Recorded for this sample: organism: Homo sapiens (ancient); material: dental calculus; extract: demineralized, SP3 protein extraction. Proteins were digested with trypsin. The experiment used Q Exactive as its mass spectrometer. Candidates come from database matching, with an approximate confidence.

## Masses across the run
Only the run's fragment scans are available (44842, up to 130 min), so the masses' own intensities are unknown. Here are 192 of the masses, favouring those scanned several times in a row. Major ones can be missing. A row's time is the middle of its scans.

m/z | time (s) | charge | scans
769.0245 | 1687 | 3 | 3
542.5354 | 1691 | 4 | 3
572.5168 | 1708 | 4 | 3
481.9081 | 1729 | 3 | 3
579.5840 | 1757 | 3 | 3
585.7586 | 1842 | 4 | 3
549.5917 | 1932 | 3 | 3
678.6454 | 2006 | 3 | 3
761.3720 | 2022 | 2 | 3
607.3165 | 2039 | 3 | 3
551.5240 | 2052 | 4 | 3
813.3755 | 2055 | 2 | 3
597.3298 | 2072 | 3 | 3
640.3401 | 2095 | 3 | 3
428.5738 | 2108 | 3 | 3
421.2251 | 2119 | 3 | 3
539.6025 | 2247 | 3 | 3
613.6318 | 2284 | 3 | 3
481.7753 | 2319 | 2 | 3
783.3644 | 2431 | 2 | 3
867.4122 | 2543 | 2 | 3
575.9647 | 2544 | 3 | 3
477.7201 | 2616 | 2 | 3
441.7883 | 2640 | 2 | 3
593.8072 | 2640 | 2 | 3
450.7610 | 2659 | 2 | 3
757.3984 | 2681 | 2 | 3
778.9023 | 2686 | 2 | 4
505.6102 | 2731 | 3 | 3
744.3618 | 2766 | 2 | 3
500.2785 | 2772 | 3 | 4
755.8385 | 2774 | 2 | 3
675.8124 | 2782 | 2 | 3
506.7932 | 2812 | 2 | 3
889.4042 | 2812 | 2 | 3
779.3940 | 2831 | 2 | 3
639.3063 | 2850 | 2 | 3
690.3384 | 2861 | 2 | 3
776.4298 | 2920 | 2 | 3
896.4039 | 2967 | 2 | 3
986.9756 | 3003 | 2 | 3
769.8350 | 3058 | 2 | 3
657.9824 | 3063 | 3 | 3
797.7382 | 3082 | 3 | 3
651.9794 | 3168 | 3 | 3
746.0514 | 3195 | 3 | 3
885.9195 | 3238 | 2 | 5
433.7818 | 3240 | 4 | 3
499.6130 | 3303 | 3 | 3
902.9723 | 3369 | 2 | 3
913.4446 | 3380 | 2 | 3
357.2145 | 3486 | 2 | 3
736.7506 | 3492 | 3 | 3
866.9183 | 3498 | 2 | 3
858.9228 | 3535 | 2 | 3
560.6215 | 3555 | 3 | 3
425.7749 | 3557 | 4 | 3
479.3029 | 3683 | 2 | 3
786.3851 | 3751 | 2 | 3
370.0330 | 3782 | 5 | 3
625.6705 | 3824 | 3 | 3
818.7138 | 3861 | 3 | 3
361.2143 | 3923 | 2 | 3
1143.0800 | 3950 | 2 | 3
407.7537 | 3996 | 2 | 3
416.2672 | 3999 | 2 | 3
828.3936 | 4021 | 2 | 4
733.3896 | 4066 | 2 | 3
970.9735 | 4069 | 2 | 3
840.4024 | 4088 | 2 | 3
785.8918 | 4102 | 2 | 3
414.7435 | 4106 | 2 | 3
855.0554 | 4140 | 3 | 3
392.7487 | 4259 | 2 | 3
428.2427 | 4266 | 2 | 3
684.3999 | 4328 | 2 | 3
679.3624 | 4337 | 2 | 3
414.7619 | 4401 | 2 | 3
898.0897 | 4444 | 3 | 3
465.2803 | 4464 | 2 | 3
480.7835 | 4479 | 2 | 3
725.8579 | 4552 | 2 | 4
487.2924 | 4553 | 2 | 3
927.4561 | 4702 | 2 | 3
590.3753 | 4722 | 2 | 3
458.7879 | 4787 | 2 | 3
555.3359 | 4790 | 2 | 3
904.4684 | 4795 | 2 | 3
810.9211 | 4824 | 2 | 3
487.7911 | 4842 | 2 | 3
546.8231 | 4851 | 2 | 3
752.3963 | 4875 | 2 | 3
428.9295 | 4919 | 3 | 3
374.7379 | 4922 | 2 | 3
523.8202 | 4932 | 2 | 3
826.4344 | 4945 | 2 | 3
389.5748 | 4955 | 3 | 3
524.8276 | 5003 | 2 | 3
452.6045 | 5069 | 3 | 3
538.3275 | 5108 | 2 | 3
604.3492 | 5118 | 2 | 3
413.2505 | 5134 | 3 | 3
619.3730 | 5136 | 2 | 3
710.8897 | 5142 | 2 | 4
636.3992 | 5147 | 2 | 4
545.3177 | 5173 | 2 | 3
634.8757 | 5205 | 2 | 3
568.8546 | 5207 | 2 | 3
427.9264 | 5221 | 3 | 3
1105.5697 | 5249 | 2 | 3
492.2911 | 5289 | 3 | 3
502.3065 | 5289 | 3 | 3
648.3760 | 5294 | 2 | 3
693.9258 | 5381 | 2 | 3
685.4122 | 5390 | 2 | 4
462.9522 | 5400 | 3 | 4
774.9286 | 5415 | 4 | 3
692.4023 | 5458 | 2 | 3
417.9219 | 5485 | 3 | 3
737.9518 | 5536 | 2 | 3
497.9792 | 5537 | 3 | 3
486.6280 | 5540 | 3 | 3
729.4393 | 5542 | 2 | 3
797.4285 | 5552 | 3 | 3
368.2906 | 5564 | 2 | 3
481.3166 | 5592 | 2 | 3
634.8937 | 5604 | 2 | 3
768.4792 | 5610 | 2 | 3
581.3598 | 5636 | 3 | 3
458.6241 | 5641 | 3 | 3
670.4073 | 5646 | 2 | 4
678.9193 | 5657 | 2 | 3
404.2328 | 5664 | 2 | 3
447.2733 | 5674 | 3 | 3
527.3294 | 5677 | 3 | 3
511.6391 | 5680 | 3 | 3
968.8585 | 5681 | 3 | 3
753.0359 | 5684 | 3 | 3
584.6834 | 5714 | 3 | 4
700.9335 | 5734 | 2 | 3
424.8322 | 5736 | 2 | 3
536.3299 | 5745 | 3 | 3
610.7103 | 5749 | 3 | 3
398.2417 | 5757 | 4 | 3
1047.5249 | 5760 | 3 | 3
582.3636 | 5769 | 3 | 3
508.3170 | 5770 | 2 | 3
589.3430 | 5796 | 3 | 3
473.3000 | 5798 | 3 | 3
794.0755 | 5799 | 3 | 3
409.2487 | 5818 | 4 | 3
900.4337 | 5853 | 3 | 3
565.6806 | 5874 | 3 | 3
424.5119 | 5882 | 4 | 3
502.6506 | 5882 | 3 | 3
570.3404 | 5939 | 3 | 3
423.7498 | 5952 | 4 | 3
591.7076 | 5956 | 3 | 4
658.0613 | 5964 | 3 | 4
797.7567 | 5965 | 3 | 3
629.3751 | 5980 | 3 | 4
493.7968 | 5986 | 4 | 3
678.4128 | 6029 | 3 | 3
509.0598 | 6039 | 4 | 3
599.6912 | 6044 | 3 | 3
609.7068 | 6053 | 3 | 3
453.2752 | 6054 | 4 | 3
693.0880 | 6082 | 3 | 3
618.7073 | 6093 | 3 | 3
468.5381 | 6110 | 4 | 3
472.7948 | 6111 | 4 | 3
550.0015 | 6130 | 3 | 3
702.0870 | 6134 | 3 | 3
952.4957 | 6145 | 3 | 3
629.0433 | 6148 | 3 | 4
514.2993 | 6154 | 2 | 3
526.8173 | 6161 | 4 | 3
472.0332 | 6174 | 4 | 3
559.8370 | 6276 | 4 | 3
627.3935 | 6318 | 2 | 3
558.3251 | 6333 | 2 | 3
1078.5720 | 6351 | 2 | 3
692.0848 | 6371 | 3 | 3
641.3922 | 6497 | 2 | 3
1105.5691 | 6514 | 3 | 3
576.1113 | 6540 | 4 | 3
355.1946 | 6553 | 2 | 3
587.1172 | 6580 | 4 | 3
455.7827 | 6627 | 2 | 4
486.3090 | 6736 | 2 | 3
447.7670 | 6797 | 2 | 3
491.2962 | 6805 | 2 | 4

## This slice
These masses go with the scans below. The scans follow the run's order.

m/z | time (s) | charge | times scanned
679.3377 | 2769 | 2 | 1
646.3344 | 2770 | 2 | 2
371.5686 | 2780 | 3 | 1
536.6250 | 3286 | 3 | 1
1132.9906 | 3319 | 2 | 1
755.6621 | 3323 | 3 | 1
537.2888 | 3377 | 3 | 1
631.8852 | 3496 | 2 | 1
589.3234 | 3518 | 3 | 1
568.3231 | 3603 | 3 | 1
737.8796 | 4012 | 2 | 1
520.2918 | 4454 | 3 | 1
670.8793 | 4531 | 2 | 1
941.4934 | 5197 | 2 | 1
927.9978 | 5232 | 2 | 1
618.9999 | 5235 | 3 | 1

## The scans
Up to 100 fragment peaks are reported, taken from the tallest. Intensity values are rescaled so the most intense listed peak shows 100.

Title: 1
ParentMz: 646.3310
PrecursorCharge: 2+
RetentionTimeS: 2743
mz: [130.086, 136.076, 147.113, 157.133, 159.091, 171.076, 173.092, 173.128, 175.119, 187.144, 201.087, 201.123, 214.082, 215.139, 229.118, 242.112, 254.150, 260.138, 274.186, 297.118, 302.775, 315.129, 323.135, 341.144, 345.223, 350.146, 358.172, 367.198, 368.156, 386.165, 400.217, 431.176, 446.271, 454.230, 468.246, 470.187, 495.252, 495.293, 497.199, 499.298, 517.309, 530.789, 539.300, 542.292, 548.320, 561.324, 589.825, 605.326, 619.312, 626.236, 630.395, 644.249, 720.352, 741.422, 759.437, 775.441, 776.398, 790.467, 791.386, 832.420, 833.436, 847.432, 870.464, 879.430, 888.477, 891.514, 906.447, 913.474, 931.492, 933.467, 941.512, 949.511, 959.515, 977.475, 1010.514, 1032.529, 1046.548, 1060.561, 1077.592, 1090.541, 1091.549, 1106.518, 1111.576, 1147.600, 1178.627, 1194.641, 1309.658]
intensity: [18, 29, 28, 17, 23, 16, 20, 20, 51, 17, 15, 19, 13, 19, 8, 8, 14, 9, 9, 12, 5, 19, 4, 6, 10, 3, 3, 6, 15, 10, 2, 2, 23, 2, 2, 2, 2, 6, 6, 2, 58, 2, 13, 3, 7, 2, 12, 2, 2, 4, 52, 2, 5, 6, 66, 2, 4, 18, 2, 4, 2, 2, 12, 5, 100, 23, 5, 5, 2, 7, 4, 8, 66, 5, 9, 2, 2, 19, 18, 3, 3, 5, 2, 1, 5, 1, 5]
Peak annotations:
m/z 175.12: y1
m/z 274.19: y2
m/z 345.22: y3
m/z 446.27: y4
m/z 517.31: y5
m/z 630.40: y6
m/z 759.44: y7
m/z 888.48: y8
m/z 959.52: y9
m/z 1060.56: y10
m/z 530.79: y10 2+
m/z 1147.60: y11
m/z 499.30: y5-H2O
m/z 741.42: y7-H2O
m/z 870.46: y8-H2O
m/z 941.51: y9-H2O
m/z 214.08: b3-H2O
m/z 315.13: b4-H2O
m/z 386.17: b5-H2O
m/z 644.25: b7-H2O
m/z 173.09: TA internal
m/z 201.09: AE internal
m/z 431.18: TAEE internal
ID: SGSTAEEIATAVR (high, 99%)

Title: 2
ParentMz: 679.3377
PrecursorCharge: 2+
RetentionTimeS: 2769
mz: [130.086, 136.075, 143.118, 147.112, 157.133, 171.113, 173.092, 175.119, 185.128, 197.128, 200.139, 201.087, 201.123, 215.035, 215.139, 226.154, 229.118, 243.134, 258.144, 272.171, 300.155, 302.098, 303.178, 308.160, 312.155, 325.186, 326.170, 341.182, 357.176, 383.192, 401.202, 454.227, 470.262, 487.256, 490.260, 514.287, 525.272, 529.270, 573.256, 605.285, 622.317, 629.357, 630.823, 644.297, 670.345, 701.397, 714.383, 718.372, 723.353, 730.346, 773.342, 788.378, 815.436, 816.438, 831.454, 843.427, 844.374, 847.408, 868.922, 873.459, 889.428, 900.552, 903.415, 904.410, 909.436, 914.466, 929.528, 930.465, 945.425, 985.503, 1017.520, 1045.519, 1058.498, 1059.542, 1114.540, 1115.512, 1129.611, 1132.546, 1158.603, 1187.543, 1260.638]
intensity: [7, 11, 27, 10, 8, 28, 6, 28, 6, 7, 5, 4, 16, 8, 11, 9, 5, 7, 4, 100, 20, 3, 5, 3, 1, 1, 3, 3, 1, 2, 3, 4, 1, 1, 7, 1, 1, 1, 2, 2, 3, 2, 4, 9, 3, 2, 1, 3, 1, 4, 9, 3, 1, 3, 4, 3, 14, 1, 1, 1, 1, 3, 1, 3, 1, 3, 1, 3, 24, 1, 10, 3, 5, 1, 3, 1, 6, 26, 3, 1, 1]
Peak annotations:
m/z 175.12: y1
m/z 272.17: y2
m/z 573.26: y5
m/z 644.30: y6
m/z 773.34: y7
m/z 844.37: y8
m/z 945.43: y9
m/z 1058.50: y10
m/z 1187.54: y11
m/z 171.11: b2
m/z 300.16: b3
m/z 514.29: b5
m/z 143.12: a2
m/z 173.09: TA internal
m/z 197.13: IT-H2O internal
m/z 201.09: AE internal
m/z 215.14: IT internal
m/z 243.13: LE internal
m/z 302.10: ADD internal
ID: GLEITAEAADDPR (high, 99%)

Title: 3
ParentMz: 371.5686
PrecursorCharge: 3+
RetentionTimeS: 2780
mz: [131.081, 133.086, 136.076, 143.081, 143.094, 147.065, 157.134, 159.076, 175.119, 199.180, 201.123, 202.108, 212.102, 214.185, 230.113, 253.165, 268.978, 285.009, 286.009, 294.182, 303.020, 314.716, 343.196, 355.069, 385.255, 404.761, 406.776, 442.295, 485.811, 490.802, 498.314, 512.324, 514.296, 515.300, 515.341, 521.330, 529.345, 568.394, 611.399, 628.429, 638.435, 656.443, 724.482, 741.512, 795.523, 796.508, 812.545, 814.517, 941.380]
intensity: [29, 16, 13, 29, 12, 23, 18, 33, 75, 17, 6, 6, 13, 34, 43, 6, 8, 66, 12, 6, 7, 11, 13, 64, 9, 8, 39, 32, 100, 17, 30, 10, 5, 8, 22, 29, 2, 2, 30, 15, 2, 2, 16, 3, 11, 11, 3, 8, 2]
Peak annotations:
m/z 175.12: y1
m/z 515.34: y4
m/z 628.43: y5
m/z 314.72: y5 2+
m/z 741.51: y6
m/z 812.55: y7
m/z 406.78: y7 2+
m/z 442.30: y8 2+
m/z 485.81: y9 2+
m/z 521.33: y10 2+
m/z 143.08: b2
m/z 230.11: b3
m/z 498.31: y4-NH3
m/z 611.40: y5-NH3
m/z 724.48: y6-NH3
m/z 795.52: y7-NH3
m/z 512.32: y10-H2O 2+
m/z 212.10: b3-H2O
m/z 131.08: AS-CO internal
m/z 159.08: AS internal
m/z 343.20: SAAL internal
ID: AASAALIALRR (high, 99%)

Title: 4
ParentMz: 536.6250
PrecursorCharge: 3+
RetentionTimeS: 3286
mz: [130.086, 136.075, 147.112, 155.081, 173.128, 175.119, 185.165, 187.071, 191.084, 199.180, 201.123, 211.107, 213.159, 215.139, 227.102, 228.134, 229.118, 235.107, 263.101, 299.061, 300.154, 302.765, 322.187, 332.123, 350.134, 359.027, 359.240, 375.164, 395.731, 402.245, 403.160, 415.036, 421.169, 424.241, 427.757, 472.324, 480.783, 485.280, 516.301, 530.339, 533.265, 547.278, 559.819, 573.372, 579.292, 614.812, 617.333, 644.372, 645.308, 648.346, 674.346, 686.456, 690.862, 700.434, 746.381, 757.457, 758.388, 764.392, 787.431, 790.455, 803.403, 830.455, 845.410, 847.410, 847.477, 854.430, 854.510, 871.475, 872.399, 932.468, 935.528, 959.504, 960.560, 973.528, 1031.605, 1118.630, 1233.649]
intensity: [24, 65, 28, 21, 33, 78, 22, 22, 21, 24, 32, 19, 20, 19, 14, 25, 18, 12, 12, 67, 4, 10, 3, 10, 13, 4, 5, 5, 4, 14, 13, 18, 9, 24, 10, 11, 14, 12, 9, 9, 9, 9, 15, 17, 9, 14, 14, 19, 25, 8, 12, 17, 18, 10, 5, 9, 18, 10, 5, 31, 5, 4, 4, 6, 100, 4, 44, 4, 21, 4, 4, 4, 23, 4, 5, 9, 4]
Peak annotations:
m/z 175.12: y1
m/z 402.25: y4
m/z 530.34: y5
m/z 790.46: y7
m/z 395.73: y7 2+
m/z 847.48: y8
m/z 424.24: y8 2+
m/z 960.56: y9
m/z 480.78: y9 2+
m/z 1031.61: y10
m/z 516.30: y10 2+
m/z 1118.63: y11
m/z 559.82: y11 2+
m/z 229.12: b2
m/z 830.46: y8-NH3
m/z 746.38: y14-NH3 2+
m/z 211.11: b2-H2O
m/z 201.12: a2
m/z 228.13: GGL internal
m/z 136.08: imm. Y
ID: VEFNSALGPYKGGLR (high, 99%)

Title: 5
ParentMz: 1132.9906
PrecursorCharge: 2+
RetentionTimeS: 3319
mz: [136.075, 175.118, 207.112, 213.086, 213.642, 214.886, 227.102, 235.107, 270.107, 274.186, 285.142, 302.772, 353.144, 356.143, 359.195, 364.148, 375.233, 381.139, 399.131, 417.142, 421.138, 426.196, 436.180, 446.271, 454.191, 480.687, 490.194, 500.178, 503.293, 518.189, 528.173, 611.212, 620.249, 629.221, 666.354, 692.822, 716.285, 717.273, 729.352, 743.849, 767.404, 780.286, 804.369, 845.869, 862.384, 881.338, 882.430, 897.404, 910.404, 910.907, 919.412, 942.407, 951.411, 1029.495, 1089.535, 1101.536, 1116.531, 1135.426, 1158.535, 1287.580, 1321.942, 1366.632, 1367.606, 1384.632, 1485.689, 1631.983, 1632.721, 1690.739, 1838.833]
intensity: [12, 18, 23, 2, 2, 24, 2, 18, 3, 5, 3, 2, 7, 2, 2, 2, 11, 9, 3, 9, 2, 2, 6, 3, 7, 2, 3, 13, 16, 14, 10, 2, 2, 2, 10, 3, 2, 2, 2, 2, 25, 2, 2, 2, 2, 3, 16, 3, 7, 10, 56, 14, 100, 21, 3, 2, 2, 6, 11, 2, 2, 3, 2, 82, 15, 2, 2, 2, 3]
Peak annotations:
m/z 175.12: y1
m/z 274.19: y2
m/z 375.23: y3
m/z 446.27: y4
m/z 503.29: y5
m/z 666.35: y6
m/z 767.40: y7
m/z 882.43: y8
m/z 1029.50: y9
m/z 1158.54: y10
m/z 1287.58: y11
m/z 1384.63: y12
m/z 692.82: y12 2+
m/z 1485.69: y13
m/z 1632.72: y14
m/z 951.41: y17 2+
m/z 235.11: b2
m/z 364.15: b3
m/z 780.29: b7
m/z 881.34: b8
m/z 1366.63: y12-H2O
m/z 1367.61: y12-NH3
m/z 919.41: y17-CH4SO 2+
m/z 942.41: y17-H2O 2+
m/z 716.29: b7-CH4SO
m/z 207.11: a2
m/z 213.09: PD internal
m/z 227.10: EP internal
m/z 270.11: PDG internal
m/z 356.14: PEE internal
m/z 417.14: PDGM[+15.9949] internal
m/z 421.14: DGM[+15.9949]T internal
m/z 518.19: PDGM[+15.9949]T internal
m/z 136.08: imm. Y
ID: AYEPDGM[+15.9949]TPEEFDTYGATVR (high, 99%)

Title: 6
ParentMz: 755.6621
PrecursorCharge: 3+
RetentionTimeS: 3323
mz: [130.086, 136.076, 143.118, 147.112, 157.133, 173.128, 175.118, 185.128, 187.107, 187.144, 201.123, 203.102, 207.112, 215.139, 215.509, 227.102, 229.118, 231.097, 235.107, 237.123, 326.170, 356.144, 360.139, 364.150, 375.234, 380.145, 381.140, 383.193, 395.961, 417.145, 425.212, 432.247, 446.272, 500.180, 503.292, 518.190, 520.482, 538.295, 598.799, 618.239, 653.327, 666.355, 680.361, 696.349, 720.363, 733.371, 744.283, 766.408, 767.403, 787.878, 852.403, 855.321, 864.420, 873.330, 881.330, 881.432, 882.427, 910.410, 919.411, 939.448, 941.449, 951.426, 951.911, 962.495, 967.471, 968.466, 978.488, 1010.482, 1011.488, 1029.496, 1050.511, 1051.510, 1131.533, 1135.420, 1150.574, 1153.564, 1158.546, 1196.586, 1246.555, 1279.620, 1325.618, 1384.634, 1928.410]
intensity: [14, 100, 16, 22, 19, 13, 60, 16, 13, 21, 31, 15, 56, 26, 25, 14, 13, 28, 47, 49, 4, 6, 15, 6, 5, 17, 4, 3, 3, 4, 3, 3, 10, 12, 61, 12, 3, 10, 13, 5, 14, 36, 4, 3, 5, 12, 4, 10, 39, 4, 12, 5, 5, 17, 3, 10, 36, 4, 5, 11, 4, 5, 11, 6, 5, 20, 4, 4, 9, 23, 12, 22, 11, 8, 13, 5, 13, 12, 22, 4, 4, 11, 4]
The same neutral mass as scan 5, in a different charge state and at about the same time. Shared peaks include that scan's y4, y5, y6, y7, y8, y9, y10 and y12.
Peak annotations:
m/z 175.12: y1
m/z 375.23: y3
m/z 446.27: y4
m/z 503.29: y5
m/z 666.36: y6
m/z 767.40: y7
m/z 882.43: y8
m/z 1029.50: y9
m/z 1158.55: y10
m/z 1384.63: y12
m/z 235.11: b2
m/z 364.15: b3
m/z 881.33: b8
m/z 864.42: y8-H2O
m/z 1011.49: y9-H2O
m/z 207.11: a2
m/z 173.13: TV-CO internal
m/z 201.12: TV internal
m/z 227.10: EP internal
m/z 356.14: PEE internal
m/z 380.15: DTY internal
m/z 417.15: PDGM[+15.9949] internal
m/z 518.19: PDGM[+15.9949]T internal
m/z 618.24: PEEFD internal
m/z 136.08: imm. Y
ID: AYEPDGM[+15.9949]TPEEFDTYGATVR (high, 99%)

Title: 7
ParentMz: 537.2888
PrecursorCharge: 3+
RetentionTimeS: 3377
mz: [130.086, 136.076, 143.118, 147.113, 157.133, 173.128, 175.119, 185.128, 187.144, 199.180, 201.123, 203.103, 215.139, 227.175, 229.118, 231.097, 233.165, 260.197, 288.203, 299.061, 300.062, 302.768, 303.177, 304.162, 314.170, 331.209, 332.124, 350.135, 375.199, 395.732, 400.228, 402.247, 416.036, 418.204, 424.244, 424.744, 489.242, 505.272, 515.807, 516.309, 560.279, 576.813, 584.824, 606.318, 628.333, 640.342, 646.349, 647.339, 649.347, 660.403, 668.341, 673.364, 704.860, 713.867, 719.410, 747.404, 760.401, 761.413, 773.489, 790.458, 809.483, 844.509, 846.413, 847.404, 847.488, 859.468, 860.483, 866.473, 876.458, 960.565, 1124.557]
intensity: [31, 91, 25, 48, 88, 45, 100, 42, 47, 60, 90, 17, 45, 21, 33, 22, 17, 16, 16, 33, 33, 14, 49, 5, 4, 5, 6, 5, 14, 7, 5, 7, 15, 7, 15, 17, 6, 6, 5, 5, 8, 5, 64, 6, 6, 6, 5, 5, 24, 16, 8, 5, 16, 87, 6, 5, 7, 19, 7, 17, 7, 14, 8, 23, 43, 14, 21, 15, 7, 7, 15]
Peak annotations:
m/z 175.12: y1
m/z 288.20: y2
m/z 402.25: y4
m/z 790.46: y7
m/z 395.73: y7 2+
m/z 847.49: y8
m/z 424.24: y8 2+
m/z 960.57: y9
m/z 516.31: y10 2+
m/z 229.12: b2
m/z 201.12: a2
m/z 332.12: FN[+0.9840]S-H2O internal
m/z 350.14: FN[+0.9840]S internal
m/z 136.08: imm. Y
m/z 424.74: y8 2+ iso1
ID: VEFN[+0.9840]SALGPYKGGLR isolated at M+1 (low, 45%); VEFNSALGPYKGGLR isolated at M+2 (low, 45%)
Deamidation and a 13C precursor both add about 1 Da.

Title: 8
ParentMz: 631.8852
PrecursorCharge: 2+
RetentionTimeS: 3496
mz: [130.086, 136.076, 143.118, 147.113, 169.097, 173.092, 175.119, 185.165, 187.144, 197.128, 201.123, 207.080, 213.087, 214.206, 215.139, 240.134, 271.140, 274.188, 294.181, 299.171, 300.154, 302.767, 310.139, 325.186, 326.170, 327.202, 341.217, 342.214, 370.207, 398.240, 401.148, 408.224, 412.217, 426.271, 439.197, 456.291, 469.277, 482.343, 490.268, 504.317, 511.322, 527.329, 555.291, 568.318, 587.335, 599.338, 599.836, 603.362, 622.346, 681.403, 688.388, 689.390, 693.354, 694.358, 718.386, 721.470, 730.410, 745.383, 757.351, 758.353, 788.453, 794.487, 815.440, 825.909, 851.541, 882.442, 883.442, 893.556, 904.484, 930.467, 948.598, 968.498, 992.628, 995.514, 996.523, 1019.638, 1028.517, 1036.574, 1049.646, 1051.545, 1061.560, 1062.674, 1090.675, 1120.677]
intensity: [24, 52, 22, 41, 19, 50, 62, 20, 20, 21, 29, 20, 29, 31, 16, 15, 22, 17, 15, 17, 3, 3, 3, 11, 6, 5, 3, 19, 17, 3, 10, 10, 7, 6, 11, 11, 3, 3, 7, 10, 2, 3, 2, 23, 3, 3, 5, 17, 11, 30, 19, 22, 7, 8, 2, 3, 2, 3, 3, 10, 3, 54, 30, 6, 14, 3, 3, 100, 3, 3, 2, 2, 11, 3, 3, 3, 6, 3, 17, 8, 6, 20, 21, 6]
Peak annotations:
m/z 173.09: y2
m/z 412.22: y5
m/z 568.32: y6
m/z 681.40: y7
m/z 794.49: y8
m/z 893.56: y9
m/z 992.63: y10
m/z 1049.65: y11
m/z 1120.68: y12
m/z 271.14: b4
m/z 370.21: b5
m/z 469.28: b6
m/z 851.54: b9
m/z 426.27: b9 2+
m/z 948.60: b10
m/z 1019.64: b11
m/z 1090.68: b12
m/z 342.21: a5
m/z 1062.67: a12
m/z 240.13: PAA internal
m/z 299.17: AAGV internal
m/z 327.20: AGVV internal
m/z 482.34: VLLR internal
ID: AAAGVVLLRPAAPG (high, 99%)

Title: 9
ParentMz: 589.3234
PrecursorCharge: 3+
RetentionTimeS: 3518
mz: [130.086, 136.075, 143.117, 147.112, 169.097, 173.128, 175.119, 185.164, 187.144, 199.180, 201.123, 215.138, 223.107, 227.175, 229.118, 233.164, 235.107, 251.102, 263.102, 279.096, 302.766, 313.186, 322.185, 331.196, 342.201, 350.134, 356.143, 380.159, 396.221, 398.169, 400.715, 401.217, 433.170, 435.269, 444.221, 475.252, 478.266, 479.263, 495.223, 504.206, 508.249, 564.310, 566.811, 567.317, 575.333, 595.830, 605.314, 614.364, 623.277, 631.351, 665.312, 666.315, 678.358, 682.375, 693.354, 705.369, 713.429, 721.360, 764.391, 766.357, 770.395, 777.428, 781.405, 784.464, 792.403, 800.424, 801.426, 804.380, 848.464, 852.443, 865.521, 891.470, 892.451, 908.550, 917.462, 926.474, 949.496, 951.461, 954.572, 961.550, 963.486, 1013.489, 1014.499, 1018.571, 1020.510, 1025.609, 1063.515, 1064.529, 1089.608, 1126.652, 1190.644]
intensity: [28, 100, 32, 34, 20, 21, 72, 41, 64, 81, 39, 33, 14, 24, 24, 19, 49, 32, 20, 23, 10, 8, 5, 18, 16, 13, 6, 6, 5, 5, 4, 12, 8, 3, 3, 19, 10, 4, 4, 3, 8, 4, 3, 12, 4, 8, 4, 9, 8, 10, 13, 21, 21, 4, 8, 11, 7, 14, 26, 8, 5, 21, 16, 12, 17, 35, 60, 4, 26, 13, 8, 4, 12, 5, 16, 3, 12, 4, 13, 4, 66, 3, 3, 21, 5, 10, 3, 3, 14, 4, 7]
Peak annotations:
m/z 147.11: y1
m/z 479.26: y4
m/z 678.36: y6
m/z 777.43: y7
m/z 848.46: y8
m/z 961.55: y9
m/z 1018.57: y10
m/z 1089.61: y11
m/z 1190.64: y12
m/z 595.83: y12 2+
m/z 631.35: y13 2+
m/z 770.40: y15 2+
m/z 227.18: b2
m/z 342.20: b3
m/z 130.09: y1-NH3
m/z 614.36: y6-CH4SO
m/z 713.43: y7-CH4SO
m/z 784.46: y8-CH4SO
m/z 954.57: y10-CH4SO
m/z 1025.61: y11-CH4SO
m/z 1126.65: y12-CH4SO
m/z 801.43: b16-H2O 2+
m/z 199.18: a2
m/z 313.19: AGLA internal
m/z 350.13: DYA internal
m/z 136.08: imm. Y
ID: LLDYATAGLAVAQM[+15.9949]KGK (high, 99%)

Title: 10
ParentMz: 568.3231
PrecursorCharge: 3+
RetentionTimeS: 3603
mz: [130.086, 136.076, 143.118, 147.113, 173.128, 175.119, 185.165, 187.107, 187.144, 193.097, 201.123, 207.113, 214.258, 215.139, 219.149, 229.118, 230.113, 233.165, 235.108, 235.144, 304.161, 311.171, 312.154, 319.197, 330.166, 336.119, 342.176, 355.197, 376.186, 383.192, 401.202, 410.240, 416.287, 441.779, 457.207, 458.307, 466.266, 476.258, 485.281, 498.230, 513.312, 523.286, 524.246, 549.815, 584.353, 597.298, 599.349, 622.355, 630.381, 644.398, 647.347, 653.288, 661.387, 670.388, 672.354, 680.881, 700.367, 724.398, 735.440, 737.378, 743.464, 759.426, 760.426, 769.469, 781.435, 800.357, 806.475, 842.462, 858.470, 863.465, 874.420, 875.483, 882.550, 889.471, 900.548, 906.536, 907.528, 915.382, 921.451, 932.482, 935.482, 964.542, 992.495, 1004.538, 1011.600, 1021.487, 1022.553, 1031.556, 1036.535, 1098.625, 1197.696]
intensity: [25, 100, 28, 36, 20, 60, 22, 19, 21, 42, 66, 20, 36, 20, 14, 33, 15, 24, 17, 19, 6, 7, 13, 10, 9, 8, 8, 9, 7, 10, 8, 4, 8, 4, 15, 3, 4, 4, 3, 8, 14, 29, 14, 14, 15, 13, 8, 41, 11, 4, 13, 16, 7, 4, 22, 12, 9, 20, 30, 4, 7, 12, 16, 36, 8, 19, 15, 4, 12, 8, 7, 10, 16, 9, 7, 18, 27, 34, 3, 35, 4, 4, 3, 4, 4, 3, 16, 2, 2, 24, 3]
Peak annotations:
m/z 175.12: y1
m/z 513.31: y4
m/z 584.35: y5
m/z 769.47: y7
m/z 882.55: y8
m/z 441.78: y8 2+
m/z 1011.60: y9
m/z 1098.63: y10
m/z 549.82: y10 2+
m/z 1197.70: y11
m/z 599.35: y11 2+
m/z 680.88: y12 2+
m/z 724.40: y13 2+
m/z 312.15: SEI-H2O internal
m/z 330.17: SEI internal
m/z 410.24: APLQ internal
m/z 136.08: imm. Y
ID: AALSYVSEIGKAPLQR (high, 99%)

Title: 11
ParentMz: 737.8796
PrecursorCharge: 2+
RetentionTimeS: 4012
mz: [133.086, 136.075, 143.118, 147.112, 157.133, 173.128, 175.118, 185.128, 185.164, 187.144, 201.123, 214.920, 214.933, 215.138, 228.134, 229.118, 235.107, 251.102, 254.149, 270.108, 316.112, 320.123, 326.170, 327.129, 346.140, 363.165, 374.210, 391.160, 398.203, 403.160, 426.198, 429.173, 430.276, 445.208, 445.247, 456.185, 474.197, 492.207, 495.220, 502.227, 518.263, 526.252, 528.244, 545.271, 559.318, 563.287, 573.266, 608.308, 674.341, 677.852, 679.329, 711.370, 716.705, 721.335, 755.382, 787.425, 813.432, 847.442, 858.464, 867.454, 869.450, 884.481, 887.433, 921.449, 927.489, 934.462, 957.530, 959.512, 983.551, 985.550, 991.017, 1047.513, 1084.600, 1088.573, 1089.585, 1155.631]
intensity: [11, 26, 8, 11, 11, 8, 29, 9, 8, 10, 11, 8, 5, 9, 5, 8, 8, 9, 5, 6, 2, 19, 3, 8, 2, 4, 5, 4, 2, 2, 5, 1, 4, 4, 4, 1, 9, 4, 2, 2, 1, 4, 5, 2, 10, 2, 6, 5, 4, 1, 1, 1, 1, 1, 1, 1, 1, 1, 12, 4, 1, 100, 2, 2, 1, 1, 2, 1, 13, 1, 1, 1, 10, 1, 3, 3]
Peak annotations:
m/z 175.12: y1
m/z 430.28: y4
m/z 559.32: y5
m/z 674.34: y6
m/z 787.43: y7
m/z 884.48: y8
m/z 983.55: y9
m/z 1084.60: y10
m/z 1155.63: y11
m/z 320.12: b3
m/z 391.16: b4
m/z 492.21: b5
m/z 867.45: y8-NH3
m/z 474.20: b5-H2O
m/z 573.27: b6-H2O
m/z 363.17: a4
m/z 157.13: AL-CO internal
m/z 173.13: TV-CO internal
m/z 185.13: AL internal
m/z 201.12: TV internal
m/z 229.12: LD internal
m/z 316.11: DEA internal
m/z 326.17: PLD internal
m/z 526.25: PLDEA internal
ID: FGDATVPLDEALAR (high, 99%)

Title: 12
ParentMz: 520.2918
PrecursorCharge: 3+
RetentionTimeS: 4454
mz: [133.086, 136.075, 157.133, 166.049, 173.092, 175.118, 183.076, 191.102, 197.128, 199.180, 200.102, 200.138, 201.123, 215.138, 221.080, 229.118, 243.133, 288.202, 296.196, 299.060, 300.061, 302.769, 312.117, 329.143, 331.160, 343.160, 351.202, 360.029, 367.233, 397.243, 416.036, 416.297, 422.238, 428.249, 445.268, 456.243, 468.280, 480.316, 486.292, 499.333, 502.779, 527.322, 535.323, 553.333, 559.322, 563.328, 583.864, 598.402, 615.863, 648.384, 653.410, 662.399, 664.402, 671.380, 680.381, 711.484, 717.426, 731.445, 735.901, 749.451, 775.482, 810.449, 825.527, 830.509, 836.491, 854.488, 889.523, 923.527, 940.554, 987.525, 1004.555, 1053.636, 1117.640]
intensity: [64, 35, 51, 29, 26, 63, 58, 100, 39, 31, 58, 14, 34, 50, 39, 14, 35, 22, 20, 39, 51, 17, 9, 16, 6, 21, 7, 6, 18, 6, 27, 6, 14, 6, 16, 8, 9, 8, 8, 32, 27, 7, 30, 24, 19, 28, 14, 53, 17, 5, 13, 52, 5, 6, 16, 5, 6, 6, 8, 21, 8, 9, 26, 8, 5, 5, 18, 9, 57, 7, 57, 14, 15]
Peak annotations:
m/z 175.12: y1
m/z 288.20: y2
m/z 416.30: y3
m/z 563.33: y4
m/z 662.40: y5
m/z 775.48: y6
m/z 889.52: y7
m/z 445.27: y7 2+
m/z 1004.56: y8
m/z 502.78: y8 2+
m/z 1117.64: y9
m/z 559.32: y9 2+
m/z 615.86: y10 2+
m/z 680.38: y11 2+
m/z 200.10: b2
m/z 329.14: b3
m/z 200.14: y3-NH3 2+
m/z 499.33: y4-CH4SO
m/z 598.40: y5-CH4SO
m/z 711.48: y6-CH4SO
m/z 825.53: y7-CH4SO
m/z 940.55: y8-CH4SO
m/z 987.53: y8-NH3
m/z 1053.64: y9-CH4SO
m/z 527.32: y9-CH4SO 2+
m/z 583.86: y10-CH4SO 2+
m/z 648.38: y11-CH4SO 2+
m/z 671.38: y11-H2O 2+
m/z 735.90: y12-NH3 2+
m/z 183.08: b2-NH3
m/z 312.12: b3-NH3
m/z 343.16: IDN internal
m/z 456.24: LIDN internal
ID: AQELIDNIVM[+15.9949]KLR (high, 99%)

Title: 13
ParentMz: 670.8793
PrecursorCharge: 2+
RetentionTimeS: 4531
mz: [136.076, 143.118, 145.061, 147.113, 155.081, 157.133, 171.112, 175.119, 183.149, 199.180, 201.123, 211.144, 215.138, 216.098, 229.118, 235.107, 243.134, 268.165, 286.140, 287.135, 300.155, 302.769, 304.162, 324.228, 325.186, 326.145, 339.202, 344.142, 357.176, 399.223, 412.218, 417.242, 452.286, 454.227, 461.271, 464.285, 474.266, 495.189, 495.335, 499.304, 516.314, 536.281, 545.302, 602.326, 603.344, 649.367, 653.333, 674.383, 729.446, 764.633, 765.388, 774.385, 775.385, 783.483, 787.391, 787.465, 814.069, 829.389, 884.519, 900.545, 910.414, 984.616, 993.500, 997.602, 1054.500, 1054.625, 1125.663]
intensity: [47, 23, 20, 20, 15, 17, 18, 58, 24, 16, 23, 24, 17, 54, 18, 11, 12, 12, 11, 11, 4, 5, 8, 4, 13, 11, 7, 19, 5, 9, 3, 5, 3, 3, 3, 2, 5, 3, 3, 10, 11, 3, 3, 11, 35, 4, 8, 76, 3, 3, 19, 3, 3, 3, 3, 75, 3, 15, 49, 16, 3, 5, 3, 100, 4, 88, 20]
Peak annotations:
m/z 175.12: y1
m/z 304.16: y2
m/z 417.24: y3
m/z 516.31: y4
m/z 603.34: y5
m/z 674.38: y6
m/z 787.47: y7
m/z 900.55: y8
m/z 997.60: y9
m/z 499.30: y9 2+
m/z 1054.63: y10
m/z 1125.66: y11
m/z 145.06: b2
m/z 216.10: b3
m/z 287.14: b4
m/z 326.15: b5-H2O
m/z 536.28: b7-H2O
m/z 649.37: b8-H2O
m/z 155.08: GP internal
m/z 183.15: PL-CO internal
m/z 211.14: PL internal
m/z 215.14: LE-CO internal
m/z 243.13: LE internal
m/z 268.17: GPL internal
m/z 324.23: PLL internal
m/z 339.20: AGPL internal
ID: SGAAGPLLASVLER (high, 99%)

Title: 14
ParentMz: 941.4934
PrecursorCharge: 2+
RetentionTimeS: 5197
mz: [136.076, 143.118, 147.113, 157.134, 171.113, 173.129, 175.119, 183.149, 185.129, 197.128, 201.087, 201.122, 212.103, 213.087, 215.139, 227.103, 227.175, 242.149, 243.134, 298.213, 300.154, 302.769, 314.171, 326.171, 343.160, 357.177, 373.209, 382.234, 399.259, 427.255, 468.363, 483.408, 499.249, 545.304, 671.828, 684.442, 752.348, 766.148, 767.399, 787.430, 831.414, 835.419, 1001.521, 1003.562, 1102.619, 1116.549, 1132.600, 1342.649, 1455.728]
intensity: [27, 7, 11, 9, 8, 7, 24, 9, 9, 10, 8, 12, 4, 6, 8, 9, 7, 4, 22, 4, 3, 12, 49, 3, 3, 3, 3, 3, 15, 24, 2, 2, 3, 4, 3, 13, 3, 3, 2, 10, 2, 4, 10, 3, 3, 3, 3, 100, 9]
Peak annotations:
m/z 175.12: y1
m/z 545.30: y5
m/z 787.43: y7
m/z 1001.52: y9
m/z 1116.55: y10
m/z 1342.65: y12
m/z 671.83: y12 2+
m/z 1455.73: y13
m/z 243.13: b2
m/z 314.17: b3
m/z 427.26: b4
m/z 215.14: a2
m/z 399.26: a4
m/z 157.13: AL-CO internal
m/z 185.13: AL internal
m/z 201.09: EA internal
m/z 227.10: PE internal
m/z 227.18: LI internal
m/z 298.21: ALI internal
m/z 300.15: LEG internal
ID: LEALIPEDVDLEALEGR (high, 99%)

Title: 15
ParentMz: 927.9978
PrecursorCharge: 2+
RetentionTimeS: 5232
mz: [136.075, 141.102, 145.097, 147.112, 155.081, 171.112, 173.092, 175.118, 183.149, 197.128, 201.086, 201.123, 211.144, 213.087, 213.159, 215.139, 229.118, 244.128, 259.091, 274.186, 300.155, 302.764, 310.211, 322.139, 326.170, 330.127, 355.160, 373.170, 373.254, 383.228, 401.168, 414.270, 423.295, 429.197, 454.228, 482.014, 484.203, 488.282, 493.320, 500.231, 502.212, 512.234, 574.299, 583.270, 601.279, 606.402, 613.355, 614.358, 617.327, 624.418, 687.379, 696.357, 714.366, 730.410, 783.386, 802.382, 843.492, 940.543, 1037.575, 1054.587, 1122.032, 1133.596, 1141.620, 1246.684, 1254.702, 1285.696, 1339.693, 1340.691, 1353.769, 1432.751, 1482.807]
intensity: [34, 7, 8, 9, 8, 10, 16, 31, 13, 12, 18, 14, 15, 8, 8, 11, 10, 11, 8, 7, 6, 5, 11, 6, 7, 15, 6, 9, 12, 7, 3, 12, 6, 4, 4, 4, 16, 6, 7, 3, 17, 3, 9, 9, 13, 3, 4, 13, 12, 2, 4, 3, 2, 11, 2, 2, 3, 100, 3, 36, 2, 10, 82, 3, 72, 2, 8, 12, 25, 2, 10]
Peak annotations:
m/z 175.12: y1
m/z 274.19: y2
m/z 373.25: y3
m/z 488.28: y4
m/z 617.33: y5
m/z 730.41: y6
m/z 843.49: y7
m/z 940.54: y8
m/z 1054.59: y9
m/z 1141.62: y10
m/z 1254.70: y11
m/z 1353.77: y12
m/z 1482.81: y13
m/z 173.09: b2
m/z 244.13: b3
m/z 373.17: b4
m/z 502.21: b5
m/z 601.28: b6
m/z 714.37: b7
m/z 155.08: b2-H2O
m/z 355.16: b4-H2O
m/z 484.20: b5-H2O
m/z 583.27: b6-H2O
m/z 696.36: b7-H2O
m/z 783.39: b8-H2O
m/z 145.10: a2
m/z 183.15: PI-CO internal
m/z 201.09: AE internal
m/z 201.12: LS internal
m/z 211.14: PI internal
m/z 213.16: VL internal
m/z 229.12: EV internal
m/z 259.09: EE internal
m/z 330.13: AEE internal
m/z 401.17: AAEE internal
m/z 429.20: AEEV internal
ID: TAAEEVLSNPIIEDVVR (high, 99%)

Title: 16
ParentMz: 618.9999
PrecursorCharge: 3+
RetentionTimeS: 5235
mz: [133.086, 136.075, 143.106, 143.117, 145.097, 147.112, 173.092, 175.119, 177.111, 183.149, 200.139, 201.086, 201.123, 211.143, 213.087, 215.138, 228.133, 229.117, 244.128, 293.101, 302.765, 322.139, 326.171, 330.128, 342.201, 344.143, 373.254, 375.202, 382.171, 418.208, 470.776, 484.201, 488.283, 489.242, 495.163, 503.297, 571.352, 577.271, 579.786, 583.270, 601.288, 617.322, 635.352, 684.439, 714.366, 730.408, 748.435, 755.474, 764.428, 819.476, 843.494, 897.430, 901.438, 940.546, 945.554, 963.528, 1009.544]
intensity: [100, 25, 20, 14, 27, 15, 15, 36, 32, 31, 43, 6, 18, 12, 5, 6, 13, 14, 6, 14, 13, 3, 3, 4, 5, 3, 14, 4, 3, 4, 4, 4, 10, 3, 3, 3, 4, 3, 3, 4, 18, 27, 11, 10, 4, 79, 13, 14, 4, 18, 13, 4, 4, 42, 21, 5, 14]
Same neutral mass as scan 15, at another charge and at about the same time. Shared peaks include scan 15's b7, y1, y3, y4, y5, y6, y7 and y8.
Peak annotations:
m/z 175.12: y1
m/z 373.25: y3
m/z 488.28: y4
m/z 617.32: y5
m/z 730.41: y6
m/z 843.49: y7
m/z 940.55: y8
m/z 470.78: y8 2+
m/z 173.09: b2
m/z 244.13: b3
m/z 601.29: b6
m/z 714.37: b7
m/z 484.20: b5-H2O
m/z 583.27: b6-H2O
m/z 897.43: b9-H2O
m/z 145.10: a2
m/z 330.13: AEE internal
m/z 342.20: EVL internal
m/z 344.14: EDV internal
ID: TAAEEVLSNPIIEDVVR (high, 99%)

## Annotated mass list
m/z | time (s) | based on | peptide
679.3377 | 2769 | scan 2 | GLEITAEAADDPR
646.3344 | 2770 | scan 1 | SGSTAEEIATAVR
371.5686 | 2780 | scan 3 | AASAALIALRR
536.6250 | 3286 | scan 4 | VEFNSALGPYKGGLR
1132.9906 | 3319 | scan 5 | AYEPDGM[+15.9949]TPEEFDTYGATVR
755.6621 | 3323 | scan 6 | AYEPDGM[+15.9949]TPEEFDTYGATVR
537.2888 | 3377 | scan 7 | VEFN[+0.9840]SALGPYKGGLR isolated at M+1 (uncertain)
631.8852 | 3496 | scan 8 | AAAGVVLLRPAAPG
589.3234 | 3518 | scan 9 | LLDYATAGLAVAQM[+15.9949]KGK
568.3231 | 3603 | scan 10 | AALSYVSEIGKAPLQR
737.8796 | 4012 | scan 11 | FGDATVPLDEALAR
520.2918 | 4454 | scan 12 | AQELIDNIVM[+15.9949]KLR
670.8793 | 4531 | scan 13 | SGAAGPLLASVLER
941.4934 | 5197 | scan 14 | LEALIPEDVDLEALEGR
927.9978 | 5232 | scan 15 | TAAEEVLSNPIIEDVVR
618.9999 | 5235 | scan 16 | TAAEEVLSNPIIEDVVR